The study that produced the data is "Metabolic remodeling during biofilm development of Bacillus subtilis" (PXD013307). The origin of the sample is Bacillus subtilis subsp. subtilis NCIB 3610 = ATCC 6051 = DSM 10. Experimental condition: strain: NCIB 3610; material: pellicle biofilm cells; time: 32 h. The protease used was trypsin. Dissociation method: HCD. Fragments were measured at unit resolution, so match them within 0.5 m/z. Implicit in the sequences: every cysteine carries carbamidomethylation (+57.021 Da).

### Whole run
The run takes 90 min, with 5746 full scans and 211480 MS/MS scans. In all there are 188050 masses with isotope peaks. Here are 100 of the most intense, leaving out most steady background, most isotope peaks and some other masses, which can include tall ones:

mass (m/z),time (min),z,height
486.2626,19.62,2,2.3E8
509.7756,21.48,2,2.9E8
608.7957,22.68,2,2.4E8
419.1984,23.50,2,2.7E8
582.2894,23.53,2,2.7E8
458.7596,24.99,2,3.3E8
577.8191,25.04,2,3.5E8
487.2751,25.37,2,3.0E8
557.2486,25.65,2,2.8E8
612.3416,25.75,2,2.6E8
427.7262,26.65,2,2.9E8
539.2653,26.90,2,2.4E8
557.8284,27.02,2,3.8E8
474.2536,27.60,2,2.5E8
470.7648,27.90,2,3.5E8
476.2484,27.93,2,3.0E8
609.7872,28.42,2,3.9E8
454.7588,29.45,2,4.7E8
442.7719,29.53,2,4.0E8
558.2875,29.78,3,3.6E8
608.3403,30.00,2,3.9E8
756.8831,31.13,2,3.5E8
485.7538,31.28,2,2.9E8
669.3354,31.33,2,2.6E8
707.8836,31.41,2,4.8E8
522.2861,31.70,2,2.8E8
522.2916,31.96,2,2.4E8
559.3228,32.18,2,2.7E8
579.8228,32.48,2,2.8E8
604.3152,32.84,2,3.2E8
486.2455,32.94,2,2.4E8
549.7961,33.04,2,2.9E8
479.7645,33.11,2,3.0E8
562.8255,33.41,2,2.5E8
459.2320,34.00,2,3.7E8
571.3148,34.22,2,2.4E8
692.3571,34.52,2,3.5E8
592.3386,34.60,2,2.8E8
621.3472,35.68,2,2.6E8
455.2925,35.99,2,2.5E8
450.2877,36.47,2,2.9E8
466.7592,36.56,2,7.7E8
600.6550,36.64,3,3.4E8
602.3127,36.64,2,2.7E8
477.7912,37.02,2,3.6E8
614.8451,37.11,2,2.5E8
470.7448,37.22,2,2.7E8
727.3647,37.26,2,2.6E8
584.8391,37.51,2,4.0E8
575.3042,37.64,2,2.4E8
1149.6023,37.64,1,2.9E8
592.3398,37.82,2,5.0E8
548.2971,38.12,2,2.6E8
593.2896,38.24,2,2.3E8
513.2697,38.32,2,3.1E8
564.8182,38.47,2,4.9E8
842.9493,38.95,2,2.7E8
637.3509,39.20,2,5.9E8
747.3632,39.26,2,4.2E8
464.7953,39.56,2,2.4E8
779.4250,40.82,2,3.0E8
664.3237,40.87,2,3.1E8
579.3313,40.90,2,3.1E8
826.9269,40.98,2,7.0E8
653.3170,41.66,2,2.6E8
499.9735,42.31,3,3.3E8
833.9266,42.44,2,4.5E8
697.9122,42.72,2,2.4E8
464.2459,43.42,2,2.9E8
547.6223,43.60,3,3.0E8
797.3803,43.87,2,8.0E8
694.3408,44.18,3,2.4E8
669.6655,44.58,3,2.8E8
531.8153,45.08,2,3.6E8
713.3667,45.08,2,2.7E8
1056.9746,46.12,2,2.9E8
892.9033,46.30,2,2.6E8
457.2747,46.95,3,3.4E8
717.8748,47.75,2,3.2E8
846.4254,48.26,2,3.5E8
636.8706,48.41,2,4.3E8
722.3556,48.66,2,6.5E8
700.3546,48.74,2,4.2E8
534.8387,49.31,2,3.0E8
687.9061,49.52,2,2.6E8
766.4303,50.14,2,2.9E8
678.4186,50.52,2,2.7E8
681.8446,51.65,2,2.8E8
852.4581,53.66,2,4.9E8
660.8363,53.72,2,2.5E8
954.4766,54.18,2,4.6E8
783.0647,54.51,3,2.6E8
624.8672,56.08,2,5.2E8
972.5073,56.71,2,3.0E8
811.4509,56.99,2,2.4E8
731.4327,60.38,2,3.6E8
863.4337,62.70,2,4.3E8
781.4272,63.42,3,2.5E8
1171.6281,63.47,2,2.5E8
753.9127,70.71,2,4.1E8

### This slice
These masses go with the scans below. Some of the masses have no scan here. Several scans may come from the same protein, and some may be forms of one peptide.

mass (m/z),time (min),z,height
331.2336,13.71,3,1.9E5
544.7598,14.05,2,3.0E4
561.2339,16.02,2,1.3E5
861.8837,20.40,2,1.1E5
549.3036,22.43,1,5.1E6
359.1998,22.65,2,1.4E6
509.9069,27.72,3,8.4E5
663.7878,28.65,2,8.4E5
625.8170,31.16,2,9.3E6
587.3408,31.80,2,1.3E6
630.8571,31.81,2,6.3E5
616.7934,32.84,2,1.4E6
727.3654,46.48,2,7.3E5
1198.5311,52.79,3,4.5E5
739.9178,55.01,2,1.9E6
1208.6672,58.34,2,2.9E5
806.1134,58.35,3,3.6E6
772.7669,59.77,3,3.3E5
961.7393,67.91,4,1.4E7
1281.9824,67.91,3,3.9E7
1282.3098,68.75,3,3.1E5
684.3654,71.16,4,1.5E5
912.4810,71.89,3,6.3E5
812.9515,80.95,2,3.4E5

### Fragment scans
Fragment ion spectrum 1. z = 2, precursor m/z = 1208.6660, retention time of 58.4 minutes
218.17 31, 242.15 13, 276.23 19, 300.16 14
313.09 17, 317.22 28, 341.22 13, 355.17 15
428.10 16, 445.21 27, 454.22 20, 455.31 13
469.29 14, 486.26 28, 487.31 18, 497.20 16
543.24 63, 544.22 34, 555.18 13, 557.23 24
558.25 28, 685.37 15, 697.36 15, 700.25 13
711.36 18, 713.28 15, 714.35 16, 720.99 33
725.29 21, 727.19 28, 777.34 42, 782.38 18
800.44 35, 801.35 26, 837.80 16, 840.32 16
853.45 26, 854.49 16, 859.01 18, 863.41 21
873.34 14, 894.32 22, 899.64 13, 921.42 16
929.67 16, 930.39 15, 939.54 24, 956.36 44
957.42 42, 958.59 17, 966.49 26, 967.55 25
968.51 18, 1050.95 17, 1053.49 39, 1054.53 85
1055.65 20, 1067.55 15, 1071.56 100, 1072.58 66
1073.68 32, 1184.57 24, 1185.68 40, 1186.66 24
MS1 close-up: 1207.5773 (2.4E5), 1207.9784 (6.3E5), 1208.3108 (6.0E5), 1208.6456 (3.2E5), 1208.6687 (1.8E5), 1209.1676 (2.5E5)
Matched peaks:
y2 +AK 218.17
y3 +V 317.22
y4 +Q 445.21
y5 +L 558.25
y7 +AA 700.25
y8 +Y 863.41
b4 428.10
b5 +E 557.23
b7 +GI 727.19
b8 +L 840.32
b11 +GGI 1067.55
b16++ 720.99
b17++ +I 777.34
y3-NH3 300.16
What it could be:
  AAREEGILGGISSGAAIYAALQVAK (confident)
From: Cysteine synthase (cysK, P37887)

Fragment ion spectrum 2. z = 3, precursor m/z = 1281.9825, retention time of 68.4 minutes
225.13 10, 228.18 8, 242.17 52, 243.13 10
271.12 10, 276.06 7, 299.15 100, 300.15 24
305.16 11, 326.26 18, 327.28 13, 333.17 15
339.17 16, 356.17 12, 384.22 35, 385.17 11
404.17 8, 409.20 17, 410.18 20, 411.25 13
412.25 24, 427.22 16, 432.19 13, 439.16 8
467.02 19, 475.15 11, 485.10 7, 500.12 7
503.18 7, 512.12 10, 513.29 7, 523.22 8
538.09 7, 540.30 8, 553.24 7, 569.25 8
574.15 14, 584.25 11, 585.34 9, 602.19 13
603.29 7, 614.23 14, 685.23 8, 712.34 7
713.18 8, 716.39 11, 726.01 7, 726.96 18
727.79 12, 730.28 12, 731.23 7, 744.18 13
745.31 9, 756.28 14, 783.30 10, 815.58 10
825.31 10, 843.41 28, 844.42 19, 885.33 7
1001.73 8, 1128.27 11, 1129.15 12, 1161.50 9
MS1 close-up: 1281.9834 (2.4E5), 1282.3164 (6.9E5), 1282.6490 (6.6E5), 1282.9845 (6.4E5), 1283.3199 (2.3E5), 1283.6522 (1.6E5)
Matched peaks:
y3 +YAR 409.20
y5 +FE 685.23
y6 +A 756.28
y7 +E 885.33
y12++ 726.96
b2 +IQ 242.17
b3 +G 299.15
b4 +I 412.25
b6 +GA 540.30
b9 +GFV 843.41
y2-H2O 228.18
b2-NH3 225.13
a3 271.12
a4 384.22
a7 569.25
a8 716.39
b9 M+1 844.42
What it could be:
  IQGIGAGFVPDILNTEVYDEIFPVKNEEAFEYAR (fairly confident)
From: Cysteine synthase (cysK, P37887)

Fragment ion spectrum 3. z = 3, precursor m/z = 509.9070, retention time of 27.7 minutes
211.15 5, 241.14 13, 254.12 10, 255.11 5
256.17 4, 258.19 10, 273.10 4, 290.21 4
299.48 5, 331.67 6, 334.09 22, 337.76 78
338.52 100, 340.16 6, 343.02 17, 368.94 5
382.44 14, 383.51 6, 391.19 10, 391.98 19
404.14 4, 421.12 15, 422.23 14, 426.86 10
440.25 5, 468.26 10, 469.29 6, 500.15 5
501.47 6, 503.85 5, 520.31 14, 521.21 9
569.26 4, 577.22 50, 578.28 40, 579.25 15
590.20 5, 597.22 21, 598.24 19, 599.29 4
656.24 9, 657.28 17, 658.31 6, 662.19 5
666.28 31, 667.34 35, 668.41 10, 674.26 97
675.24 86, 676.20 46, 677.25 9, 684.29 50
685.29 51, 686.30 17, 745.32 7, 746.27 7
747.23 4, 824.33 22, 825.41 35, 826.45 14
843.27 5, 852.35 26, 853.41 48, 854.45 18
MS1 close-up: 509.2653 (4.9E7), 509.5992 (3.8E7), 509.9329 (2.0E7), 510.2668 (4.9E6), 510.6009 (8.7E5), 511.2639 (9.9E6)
Matched peaks: -
What it could be: no confident match

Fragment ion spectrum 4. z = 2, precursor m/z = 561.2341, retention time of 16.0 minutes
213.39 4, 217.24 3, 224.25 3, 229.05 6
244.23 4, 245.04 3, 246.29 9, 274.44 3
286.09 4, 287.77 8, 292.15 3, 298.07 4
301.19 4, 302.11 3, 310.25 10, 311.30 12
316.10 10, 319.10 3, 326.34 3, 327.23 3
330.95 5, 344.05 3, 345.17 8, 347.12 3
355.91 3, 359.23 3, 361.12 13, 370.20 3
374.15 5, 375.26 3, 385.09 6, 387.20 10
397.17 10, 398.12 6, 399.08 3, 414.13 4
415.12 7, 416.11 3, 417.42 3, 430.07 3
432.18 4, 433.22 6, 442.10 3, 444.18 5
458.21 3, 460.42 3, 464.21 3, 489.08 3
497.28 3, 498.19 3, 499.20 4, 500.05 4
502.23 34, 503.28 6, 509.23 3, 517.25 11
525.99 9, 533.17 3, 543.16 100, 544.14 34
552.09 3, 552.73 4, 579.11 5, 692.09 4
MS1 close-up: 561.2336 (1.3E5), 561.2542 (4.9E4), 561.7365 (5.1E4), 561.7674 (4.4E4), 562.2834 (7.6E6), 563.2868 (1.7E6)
Matched peaks:
y4 464.21
y9++ 525.99
b4 430.07
b5 +I 543.16
b5 M+1 544.14
What it could be:
  ADDQIDDSDK (fairly confident)
From: Anti-sigma-I factor RsgI (rsgI, O31655)

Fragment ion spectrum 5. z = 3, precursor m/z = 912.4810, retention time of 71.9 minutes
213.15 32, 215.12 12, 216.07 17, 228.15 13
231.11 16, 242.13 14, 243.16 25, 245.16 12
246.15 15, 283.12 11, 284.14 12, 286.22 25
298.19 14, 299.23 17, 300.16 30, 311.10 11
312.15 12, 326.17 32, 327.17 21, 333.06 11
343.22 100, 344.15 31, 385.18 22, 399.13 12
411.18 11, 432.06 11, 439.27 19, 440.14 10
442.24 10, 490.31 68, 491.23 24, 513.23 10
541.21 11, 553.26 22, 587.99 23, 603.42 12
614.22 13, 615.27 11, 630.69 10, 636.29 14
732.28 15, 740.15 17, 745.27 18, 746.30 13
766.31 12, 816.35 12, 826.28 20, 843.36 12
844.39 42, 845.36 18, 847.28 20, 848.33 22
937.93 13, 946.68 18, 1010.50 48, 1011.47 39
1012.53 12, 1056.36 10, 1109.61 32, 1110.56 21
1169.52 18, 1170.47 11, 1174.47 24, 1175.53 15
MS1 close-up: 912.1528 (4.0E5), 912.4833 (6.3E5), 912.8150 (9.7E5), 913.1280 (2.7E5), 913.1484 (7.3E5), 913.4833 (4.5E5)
Matched peaks:
y2 +VK 246.15
y3 +P 343.22
y4 +F 490.31
y5 +I 603.42
y6 +E 732.28
y8 +YD 1010.50
y9 +V 1109.61
y16++ 946.68
b2 +IQ[Deamidated] 243.16
b3 +G 300.16
b6 +IGA 541.21
b9 +GFV 844.39
b12 +PDI 1169.52
y2-H2O 228.15
y3-NH3 326.17
b3-NH3 283.12
a2 215.12
a5 442.24
y4 M+1 491.23
b9 M+1 845.36
y8 M+1 1011.47
y9 M+1 1110.56
b12 M+1 1170.47
What it could be:
  IQ[Deamidated]GIGAGFVPDILNTEVYDEIFPVK (fairly confident)
From: Cysteine synthase (cysK, P37887)

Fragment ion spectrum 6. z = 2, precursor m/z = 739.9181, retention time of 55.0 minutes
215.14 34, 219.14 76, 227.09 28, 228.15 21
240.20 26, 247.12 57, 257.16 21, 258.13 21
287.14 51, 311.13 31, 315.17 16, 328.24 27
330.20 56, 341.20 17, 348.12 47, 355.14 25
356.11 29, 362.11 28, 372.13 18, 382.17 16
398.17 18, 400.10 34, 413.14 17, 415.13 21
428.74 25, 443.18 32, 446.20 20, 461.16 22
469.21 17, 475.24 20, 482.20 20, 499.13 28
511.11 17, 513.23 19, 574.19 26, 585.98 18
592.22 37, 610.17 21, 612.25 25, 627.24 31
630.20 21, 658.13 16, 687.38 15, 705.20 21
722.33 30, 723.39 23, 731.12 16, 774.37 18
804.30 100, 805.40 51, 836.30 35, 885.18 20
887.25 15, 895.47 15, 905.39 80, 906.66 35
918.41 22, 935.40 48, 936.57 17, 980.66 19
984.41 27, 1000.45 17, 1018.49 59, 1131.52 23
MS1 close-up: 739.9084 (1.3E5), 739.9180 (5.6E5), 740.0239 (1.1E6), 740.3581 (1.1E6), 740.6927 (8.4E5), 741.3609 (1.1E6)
Matched peaks:
y5 592.22
y7 +PD 804.30
y8 +T 905.39
y9 +L 1018.49
y10 +L 1131.52
b2 +FV 247.12
b3 +T 348.12
b4 +L 461.16
y9-H2O 1000.45
b3-H2O 330.20
b4-H2O 443.18
a2 219.14
b5 or y5-H2O 574.19
parent-H2O++ 731.12
y7 M+1 805.40
What it could be:
  FVTLLTPDGQFLK (confident)
From: Anti-sigma-I factor RsgI (rsgI, O31655)

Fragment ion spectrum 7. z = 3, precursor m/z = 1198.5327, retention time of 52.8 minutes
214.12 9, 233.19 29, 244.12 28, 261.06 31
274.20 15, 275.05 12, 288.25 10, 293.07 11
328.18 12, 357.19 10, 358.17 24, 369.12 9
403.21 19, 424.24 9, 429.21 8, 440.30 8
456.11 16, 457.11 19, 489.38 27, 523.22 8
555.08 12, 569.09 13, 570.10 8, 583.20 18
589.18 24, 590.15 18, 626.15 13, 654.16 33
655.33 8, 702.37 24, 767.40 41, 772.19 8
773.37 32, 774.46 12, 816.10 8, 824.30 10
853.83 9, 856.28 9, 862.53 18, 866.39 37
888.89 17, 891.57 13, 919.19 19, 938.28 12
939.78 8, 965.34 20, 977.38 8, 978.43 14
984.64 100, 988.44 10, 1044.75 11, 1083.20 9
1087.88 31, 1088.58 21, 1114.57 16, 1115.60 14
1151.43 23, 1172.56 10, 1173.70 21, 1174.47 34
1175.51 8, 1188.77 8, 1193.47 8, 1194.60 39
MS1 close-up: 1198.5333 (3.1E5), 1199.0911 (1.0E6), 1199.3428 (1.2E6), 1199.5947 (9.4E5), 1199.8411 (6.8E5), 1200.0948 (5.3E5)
Matched peaks: -
What it could be: none found

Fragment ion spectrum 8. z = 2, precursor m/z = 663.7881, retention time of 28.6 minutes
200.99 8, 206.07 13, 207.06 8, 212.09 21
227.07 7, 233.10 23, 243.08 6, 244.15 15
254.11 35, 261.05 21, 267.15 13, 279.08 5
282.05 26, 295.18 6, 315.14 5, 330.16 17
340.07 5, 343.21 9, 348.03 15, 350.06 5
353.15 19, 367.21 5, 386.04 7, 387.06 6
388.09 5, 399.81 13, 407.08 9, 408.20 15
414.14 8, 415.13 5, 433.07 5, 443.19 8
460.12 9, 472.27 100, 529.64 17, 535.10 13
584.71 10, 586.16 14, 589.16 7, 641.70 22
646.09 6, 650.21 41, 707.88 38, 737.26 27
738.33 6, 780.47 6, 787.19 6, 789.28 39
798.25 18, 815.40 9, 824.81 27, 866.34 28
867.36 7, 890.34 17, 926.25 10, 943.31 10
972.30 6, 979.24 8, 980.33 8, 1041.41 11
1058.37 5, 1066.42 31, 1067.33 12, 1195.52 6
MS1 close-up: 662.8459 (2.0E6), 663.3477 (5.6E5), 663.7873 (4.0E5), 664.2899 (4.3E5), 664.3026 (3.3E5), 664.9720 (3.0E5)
Matched peaks:
y4 535.10
y5 +D 650.21
y6 +S 737.26
y7 +E 866.34
y8 +L 979.24
y9 +S 1066.42
y10 +E 1195.52
b2 +ME 261.05
b3 +S 348.03
y10-H2O++ 589.16
b2-H2O 243.08
b3-H2O 330.16
b4-H2O 443.19
a2 233.10
a4 433.07
y6 M+1 738.33
y7 M+1 867.36
y9 M+1 1067.33
What it could be:
  MESLESDMQTR (confident)
From: Anti-sigma-I factor RsgI (rsgI, O31655)

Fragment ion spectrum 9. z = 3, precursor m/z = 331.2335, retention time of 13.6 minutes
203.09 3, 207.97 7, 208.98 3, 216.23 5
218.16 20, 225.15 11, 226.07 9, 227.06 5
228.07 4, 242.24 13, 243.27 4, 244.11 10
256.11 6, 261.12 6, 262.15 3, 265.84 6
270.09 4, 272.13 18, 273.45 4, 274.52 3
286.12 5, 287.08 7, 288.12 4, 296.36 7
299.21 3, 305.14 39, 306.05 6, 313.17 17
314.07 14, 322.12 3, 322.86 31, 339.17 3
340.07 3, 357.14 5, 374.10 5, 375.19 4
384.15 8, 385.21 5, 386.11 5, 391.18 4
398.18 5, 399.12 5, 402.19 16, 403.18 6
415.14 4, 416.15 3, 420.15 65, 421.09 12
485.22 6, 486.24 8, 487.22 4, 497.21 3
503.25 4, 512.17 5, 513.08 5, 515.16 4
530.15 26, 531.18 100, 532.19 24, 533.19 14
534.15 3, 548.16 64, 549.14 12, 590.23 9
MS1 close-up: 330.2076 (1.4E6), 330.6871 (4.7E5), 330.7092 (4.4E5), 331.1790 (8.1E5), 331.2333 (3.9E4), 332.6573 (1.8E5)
Matched peaks: -
What it could be: unidentified

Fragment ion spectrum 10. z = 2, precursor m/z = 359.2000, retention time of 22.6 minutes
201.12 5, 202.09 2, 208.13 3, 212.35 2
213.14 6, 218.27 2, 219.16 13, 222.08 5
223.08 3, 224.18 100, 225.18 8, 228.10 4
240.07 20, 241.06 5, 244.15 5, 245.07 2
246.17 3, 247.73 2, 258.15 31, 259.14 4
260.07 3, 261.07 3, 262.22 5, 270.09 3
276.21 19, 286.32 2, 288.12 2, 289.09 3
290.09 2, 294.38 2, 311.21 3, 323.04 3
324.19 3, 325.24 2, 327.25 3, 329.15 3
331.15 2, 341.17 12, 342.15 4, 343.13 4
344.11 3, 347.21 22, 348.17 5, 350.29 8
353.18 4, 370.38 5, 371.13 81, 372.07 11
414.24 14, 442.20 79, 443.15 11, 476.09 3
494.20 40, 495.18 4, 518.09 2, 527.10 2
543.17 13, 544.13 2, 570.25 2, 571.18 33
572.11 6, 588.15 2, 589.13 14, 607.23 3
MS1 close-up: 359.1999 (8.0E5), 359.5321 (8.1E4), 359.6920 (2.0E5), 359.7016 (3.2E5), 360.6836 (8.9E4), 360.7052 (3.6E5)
Matched peaks: -
What it could be: no peptide assigned

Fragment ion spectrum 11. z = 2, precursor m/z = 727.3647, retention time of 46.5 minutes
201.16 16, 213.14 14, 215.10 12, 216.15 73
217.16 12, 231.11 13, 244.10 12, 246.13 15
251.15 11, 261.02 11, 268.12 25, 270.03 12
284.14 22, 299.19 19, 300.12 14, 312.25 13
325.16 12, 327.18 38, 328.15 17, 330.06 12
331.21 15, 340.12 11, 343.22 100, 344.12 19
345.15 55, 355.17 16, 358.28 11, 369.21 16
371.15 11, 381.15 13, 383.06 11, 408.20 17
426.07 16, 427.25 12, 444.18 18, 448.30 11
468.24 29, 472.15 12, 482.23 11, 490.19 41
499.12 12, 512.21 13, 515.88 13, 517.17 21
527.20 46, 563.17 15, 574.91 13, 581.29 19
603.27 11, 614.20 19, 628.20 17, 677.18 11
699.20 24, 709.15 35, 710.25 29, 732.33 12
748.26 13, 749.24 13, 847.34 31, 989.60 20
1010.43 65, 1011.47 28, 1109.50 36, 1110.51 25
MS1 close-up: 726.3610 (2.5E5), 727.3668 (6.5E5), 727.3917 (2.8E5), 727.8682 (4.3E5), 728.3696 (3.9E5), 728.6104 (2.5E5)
Against scan 5, the neutral mass is about 1281.71 Da lighter. The peaks in common include scan 5's y2, y3, y4, y5, y6, y8 and y9.
Matched peaks:
y2 +VK 246.13
y3 +P 343.22
y4 +F 490.19
y5 +I 603.27
y6 +E 732.33
y7 +D 847.34
y8 +Y 1010.43
y9 +V 1109.50
b2 +NT 216.15
b3 +E 345.15
b4 +V 444.18
y3-H2O 325.16
b3-H2O 327.18
b4-H2O 426.07
y8 M+1 1011.47
y9 M+1 1110.51
What it could be:
  NTEVYDEIFPVK (confident)
From: Cysteine synthase (cysK, P37887)

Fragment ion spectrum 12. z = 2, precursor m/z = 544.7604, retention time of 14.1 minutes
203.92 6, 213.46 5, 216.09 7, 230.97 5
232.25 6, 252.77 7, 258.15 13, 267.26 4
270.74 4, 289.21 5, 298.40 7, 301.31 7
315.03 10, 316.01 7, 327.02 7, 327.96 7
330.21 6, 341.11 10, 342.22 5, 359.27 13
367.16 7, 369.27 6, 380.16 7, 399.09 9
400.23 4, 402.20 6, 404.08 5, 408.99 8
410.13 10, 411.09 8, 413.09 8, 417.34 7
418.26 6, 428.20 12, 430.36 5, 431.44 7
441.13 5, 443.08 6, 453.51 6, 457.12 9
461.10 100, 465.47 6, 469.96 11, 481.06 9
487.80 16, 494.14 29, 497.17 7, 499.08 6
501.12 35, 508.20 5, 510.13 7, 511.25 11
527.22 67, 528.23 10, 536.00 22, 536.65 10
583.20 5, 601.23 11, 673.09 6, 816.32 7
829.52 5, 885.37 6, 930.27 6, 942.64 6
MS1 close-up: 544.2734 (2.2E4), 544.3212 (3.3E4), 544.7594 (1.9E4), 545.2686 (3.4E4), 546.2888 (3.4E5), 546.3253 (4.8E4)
Matched peaks:
y3 +HGK 341.11
y5 +PY 601.23
y8 +GSA 816.32
y8++ 408.99
y9 +N 930.27
y10++ +G 494.14
b4 330.21
b9 885.37
b5-H2O 399.09
parent-H2O++ 536.00
What it could be:
  TGNGSAPYHGK (confident)
From: Extracellular ribonuclease (bsn, O32150)

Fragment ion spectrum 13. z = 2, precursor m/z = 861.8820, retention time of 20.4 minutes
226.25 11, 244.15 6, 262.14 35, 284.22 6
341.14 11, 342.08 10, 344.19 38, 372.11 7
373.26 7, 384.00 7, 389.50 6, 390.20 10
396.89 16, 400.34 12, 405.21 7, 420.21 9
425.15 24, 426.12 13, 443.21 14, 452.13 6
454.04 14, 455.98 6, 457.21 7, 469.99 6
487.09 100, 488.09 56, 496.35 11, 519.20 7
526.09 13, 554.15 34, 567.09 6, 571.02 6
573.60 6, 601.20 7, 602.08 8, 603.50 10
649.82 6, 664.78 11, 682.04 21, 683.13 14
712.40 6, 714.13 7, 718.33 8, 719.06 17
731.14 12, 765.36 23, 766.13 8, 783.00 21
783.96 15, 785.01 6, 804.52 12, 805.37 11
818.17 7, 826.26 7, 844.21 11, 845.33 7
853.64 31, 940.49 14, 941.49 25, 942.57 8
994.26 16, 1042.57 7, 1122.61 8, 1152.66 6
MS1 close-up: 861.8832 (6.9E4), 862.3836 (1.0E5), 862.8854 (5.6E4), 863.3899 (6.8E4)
Matched peaks:
y2 +DK 262.14
y3 +Q 390.20
y4 +P 487.09
y8 940.49
y11++ +EQT 649.82
y12++ +H 718.33
y14++ +GD 804.52
b4 425.15
b5 +E 554.15
y2-H2O 244.15
y3-H2O 372.11
y6-H2O 712.40
a5 526.09
What it could be:
  DGDHEQTPIQDPQDK (confident)
From: Anti-sigma-I factor RsgI (rsgI, O31655)

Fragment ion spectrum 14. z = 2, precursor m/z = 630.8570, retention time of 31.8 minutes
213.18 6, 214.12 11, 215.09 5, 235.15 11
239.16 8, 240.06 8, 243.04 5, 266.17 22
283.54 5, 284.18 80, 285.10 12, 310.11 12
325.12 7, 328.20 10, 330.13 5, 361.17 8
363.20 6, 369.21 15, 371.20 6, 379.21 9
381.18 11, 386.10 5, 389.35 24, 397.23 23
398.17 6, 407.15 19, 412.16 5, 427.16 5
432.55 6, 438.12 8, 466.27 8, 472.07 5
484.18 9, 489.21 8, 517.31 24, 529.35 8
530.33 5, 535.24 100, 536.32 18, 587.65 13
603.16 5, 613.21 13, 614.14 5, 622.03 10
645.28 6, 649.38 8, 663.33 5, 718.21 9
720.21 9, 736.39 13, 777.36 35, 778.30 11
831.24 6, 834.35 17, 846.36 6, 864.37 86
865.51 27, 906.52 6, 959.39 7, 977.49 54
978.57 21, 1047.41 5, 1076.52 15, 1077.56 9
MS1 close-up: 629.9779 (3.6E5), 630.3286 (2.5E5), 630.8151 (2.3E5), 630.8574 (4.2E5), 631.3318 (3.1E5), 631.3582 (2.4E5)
Matched peaks:
y3 +PHK 381.18
y4 +G 438.12
y5 +P 535.24
y6 +K 663.33
y7++ +G 361.17
y8 +G 777.36
y8++ 389.35
y9 +S 864.37
y10 +L 977.49
y11 +V 1076.52
b4 397.23
b5 +S 484.18
y3-H2O 363.20
y5-H2O 517.31
y9-H2O 846.36
b4-H2O 379.21
b5-H2O 466.27
a4 369.21
b3-H2O or y2-H2O 266.17
y2 or b3 284.18
parent-H2O++ 622.03
b4 M+1 398.17
y5 M+1 536.32
y8 M+1 778.30
y9 M+1 865.51
y10 M+1 978.57
y11 M+1 1077.56
What it could be:
  SPVLSGGKPGPHK (confident)
From: Cysteine synthase (cysK, P37887)

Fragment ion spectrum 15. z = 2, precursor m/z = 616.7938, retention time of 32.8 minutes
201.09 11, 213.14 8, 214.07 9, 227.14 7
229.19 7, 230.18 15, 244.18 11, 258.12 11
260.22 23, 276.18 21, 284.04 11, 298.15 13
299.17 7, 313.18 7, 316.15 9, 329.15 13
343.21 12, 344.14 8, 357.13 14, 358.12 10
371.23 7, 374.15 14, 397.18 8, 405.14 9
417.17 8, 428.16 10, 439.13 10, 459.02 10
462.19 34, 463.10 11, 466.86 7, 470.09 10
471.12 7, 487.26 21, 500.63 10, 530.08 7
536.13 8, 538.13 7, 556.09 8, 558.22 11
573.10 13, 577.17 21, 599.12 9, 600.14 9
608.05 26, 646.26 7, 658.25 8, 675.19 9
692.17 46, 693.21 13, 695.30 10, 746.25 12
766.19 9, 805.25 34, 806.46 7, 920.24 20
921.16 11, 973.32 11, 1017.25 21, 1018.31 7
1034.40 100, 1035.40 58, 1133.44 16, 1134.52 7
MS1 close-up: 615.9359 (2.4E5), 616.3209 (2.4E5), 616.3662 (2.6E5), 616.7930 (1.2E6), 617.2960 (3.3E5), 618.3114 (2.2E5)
Matched peaks:
y2 +EK 276.18
y3 +W 462.19
y4 +D 577.17
y5 +D 692.17
y6 +I 805.25
y7 +D 920.24
y8 +N 1034.40
y9 +V 1133.44
b3 +VVN 313.18
b4 +D 428.16
y2-H2O 258.12
y5-NH3 675.19
y3 M+1 463.10
y5 M+1 693.21
y7 M+1 921.16
y8 M+1 1035.40
y9 M+1 1134.52
What it could be:
  VVNDIDDWEK (confident)
From: Anti-sigma-I factor RsgI (rsgI, O31655)

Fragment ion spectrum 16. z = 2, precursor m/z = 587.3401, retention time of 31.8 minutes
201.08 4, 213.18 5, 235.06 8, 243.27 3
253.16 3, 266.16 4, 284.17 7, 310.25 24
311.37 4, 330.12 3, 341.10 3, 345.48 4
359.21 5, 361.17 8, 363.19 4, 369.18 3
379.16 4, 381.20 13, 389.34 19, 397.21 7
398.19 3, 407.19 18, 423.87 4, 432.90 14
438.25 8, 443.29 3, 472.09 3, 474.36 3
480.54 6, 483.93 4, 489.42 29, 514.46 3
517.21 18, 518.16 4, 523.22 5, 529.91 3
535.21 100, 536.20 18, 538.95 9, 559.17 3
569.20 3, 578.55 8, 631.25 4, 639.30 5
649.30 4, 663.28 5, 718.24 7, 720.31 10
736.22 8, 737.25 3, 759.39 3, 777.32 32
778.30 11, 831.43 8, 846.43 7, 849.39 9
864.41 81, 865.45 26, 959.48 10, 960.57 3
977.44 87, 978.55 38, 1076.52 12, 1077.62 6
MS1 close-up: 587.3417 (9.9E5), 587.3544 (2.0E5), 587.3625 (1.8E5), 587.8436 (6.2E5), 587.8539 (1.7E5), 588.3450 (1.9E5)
Relative to scan 14, this peptide measures about 87.03 Da lighter. The two peak together, so the shorter may have broken off the longer in the ion source. The peaks in common include scan 14's y4, y5, y6, y8, y8++, y9, y10 and y11. Moved by the same mass: that scan's b4 to 310.25 (b3 here), b5 to 397.21 (b4 here).
Matched peaks:
y2 +HK 284.17
y3 +P 381.20
y4 +G 438.25
y5 +P 535.21
y6 +K 663.28
y7 +G 720.31
y8 +G 777.32
y8++ 389.34
y9 +S 864.41
y9++ 432.90
y10 +L 977.44
y10++ 489.42
y11 +V 1076.52
y11++ 538.95
b3 +PVL 310.25
b4 +S 397.21
b7 +GGK 639.30
b8 +P 736.22
y2-H2O 266.16
y3-H2O 363.19
y5-H2O 517.21
y8-H2O 759.39
y9-H2O 846.43
y10-H2O 959.48
b4-H2O 379.16
a4 369.18
b4 M+1 398.19
y5 M+1 536.20
b8 M+1 737.25
y8 M+1 778.30
y9 M+1 865.45
y10-H2O M+1 960.57
y10 M+1 978.55
y11 M+1 1077.62
What it could be:
  PVLSGGKPGPHK (confident)
From: Cysteine synthase (cysK, P37887)

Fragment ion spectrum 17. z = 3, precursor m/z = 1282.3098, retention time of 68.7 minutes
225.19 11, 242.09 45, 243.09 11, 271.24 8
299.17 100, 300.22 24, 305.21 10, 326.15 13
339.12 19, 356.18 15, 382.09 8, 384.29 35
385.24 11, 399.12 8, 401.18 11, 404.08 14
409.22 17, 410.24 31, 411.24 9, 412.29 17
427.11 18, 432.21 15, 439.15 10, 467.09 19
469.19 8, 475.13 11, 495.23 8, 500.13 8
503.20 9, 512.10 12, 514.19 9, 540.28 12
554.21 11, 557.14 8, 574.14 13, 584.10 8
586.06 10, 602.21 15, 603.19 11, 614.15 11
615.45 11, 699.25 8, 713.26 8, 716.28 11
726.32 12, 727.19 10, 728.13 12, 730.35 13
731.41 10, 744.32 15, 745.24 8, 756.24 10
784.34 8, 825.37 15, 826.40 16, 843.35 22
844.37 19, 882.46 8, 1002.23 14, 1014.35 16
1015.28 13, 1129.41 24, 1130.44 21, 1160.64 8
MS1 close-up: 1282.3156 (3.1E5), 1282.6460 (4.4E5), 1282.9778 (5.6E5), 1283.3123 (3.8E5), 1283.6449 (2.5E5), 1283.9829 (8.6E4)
Against scan 2, this peptide measures about 0.98 Da heavier. Recurring here: that scan's b2, b3, b4, b6, b9, y3 and y6.
Matched peaks:
y3 +YAR 409.22
y6 +AFE 756.24
y8 +EE 1014.35
y9 +N[Deamidated] 1129.41
b2 +IQ 242.09
b3 +G 299.17
b4 +I 412.29
b5 +G 469.19
b6 +A 540.28
b8 +GF 744.32
b9 +V 843.35
b19++ 1002.23
b8-H2O 726.32
b9-H2O 825.37
b9-NH3 826.40
a3 271.24
a4 384.29
b8 M+1 745.24
y9 M+1 1130.44
What it could be:
  IQGIGAGFVPDILNTEVYDEIFPVKN[Deamidated]EEAFEYAR (leaning)
  IQGIGAGFVPDILNTEVYDEIFPVKNEEAFEYAR picked at isotope +1 (doubtful)
The 1 Da shift has two readings: isotope or deamidation.
From: Cysteine synthase (cysK, P37887)

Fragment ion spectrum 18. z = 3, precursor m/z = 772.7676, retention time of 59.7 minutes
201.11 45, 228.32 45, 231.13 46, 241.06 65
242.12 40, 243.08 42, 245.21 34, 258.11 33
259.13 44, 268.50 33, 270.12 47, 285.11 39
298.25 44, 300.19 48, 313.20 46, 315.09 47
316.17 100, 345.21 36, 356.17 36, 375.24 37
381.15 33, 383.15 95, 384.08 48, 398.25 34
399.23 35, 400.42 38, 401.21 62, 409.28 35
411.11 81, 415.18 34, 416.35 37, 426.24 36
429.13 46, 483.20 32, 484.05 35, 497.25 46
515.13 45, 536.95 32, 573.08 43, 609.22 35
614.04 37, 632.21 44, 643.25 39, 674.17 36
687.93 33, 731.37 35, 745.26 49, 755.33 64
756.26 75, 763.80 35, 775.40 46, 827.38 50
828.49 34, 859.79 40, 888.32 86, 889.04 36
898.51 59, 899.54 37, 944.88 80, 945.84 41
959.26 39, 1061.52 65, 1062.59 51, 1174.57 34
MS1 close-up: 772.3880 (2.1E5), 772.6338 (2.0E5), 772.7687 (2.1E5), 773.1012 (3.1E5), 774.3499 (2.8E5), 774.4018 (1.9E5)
Matched peaks:
y2 +K[Butyryl]K 345.21
y4 +VA 515.13
y5 +Q 643.25
y6 +L 756.26
y7 +A 827.38
y8 +A 898.51
y9 +Y 1061.52
y10 +I 1174.57
b4 429.13
b16++ 745.26
y4-H2O 497.25
y7 M+1 828.49
y8 M+1 899.54
y9 M+1 1062.59
What it could be:
  EEGILGGISSGAAIYAALQVAK[Butyryl]K (fairly confident)
From: Cysteine synthase (cysK, P37887)

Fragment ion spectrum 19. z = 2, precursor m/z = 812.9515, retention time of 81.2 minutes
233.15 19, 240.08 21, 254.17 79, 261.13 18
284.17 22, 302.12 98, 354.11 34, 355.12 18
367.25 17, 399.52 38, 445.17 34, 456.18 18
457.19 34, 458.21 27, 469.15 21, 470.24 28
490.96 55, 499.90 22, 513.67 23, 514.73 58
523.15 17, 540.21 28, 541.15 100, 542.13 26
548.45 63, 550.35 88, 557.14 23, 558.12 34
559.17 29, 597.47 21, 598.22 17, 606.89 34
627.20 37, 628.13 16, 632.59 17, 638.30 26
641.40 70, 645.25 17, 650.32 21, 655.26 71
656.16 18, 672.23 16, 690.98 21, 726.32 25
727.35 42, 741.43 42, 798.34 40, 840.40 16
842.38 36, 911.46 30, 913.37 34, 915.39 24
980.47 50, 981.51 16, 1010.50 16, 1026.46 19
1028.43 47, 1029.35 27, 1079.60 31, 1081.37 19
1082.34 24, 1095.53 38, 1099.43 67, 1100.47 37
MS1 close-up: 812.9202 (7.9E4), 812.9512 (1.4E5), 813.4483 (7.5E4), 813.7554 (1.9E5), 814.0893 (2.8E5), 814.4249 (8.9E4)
Matched peaks: -
What it could be: no peptide assigned

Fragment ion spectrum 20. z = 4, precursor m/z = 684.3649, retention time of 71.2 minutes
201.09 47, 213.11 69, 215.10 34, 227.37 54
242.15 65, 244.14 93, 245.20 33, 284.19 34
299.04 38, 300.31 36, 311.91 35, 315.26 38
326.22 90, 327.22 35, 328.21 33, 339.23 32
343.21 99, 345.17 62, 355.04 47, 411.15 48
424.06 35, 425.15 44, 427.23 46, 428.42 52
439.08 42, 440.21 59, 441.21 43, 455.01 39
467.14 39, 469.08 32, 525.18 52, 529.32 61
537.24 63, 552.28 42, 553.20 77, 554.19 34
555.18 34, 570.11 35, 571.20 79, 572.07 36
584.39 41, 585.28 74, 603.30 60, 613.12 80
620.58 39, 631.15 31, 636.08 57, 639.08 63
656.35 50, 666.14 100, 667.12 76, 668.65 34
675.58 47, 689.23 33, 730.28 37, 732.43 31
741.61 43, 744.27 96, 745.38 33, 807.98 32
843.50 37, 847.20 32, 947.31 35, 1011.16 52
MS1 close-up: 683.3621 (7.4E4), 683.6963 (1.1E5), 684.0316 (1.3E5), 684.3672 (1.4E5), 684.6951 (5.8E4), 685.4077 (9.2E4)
Relative to scan 5, the neutral mass is about 0.99 Da lighter. Shared peaks include scan 5's y3, y5 and y6.
Matched peaks:
y3 +PVK 343.21
y5 +IF 603.30
y6 +E 732.43
b2 +IQ 242.15
b3 +G 299.04
b5 +IG 469.08
b8 +AGF 744.27
b9 +V 843.50
b8 M+1 745.38
What it could be:
  IQGIGAGFVPDILNTEVYDEIFPVK (fairly confident)
From: Cysteine synthase (cysK, P37887)

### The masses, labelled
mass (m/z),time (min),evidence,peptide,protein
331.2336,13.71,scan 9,unknown,-
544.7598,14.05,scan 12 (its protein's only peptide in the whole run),TGNGSAPYHGK,bsn (rests on one peptide)
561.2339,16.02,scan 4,ADDQIDDSDK,rsgI
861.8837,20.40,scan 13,DGDHEQTPIQDPQDK,rsgI
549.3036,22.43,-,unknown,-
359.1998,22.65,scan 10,unknown,-
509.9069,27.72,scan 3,unknown,-
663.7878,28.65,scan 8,MESLESDMQTR,rsgI
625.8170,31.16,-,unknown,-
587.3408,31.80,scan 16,PVLSGGKPGPHK,cysK
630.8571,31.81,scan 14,SPVLSGGKPGPHK,cysK
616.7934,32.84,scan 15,VVNDIDDWEK,rsgI
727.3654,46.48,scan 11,NTEVYDEIFPVK,cysK
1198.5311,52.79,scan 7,unknown,-
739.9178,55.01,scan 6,FVTLLTPDGQFLK,rsgI
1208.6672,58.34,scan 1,AAREEGILGGISSGAAIYAALQVAK,cysK
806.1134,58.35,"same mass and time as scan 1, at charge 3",AAREEGILGGISSGAAIYAALQVAK,cysK
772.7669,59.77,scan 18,EEGILGGISSGAAIYAALQVAK[Butyryl]K,cysK
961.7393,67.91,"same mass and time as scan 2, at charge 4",IQGIGAGFVPDILNTEVYDEIFPVKNEEAFEYAR,cysK
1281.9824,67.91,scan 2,IQGIGAGFVPDILNTEVYDEIFPVKNEEAFEYAR,cysK
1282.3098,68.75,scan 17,IQGIGAGFVPDILNTEVYDEIFPVKN[Deamidated]EEAFEYAR (uncertain),cysK
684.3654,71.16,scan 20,IQGIGAGFVPDILNTEVYDEIFPVK,cysK
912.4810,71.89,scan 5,IQ[Deamidated]GIGAGFVPDILNTEVYDEIFPVK,cysK
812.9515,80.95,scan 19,unknown,-

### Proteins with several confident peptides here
- Scans 1, 2, 5, 11, 14, 16, 17, 18 and 20: 7 peptides of Cysteine synthase (cysK, P37887). These scans cover residues 208-254 and 256-281 of its 308 residues.
- Scans 4, 6, 8, 13 and 15: 5 peptides of Anti-sigma-I factor RsgI (rsgI, O31655). These scans cover residues 13-25, 123-132, 193-203, 280-289 and 305-319 of its 381 residues.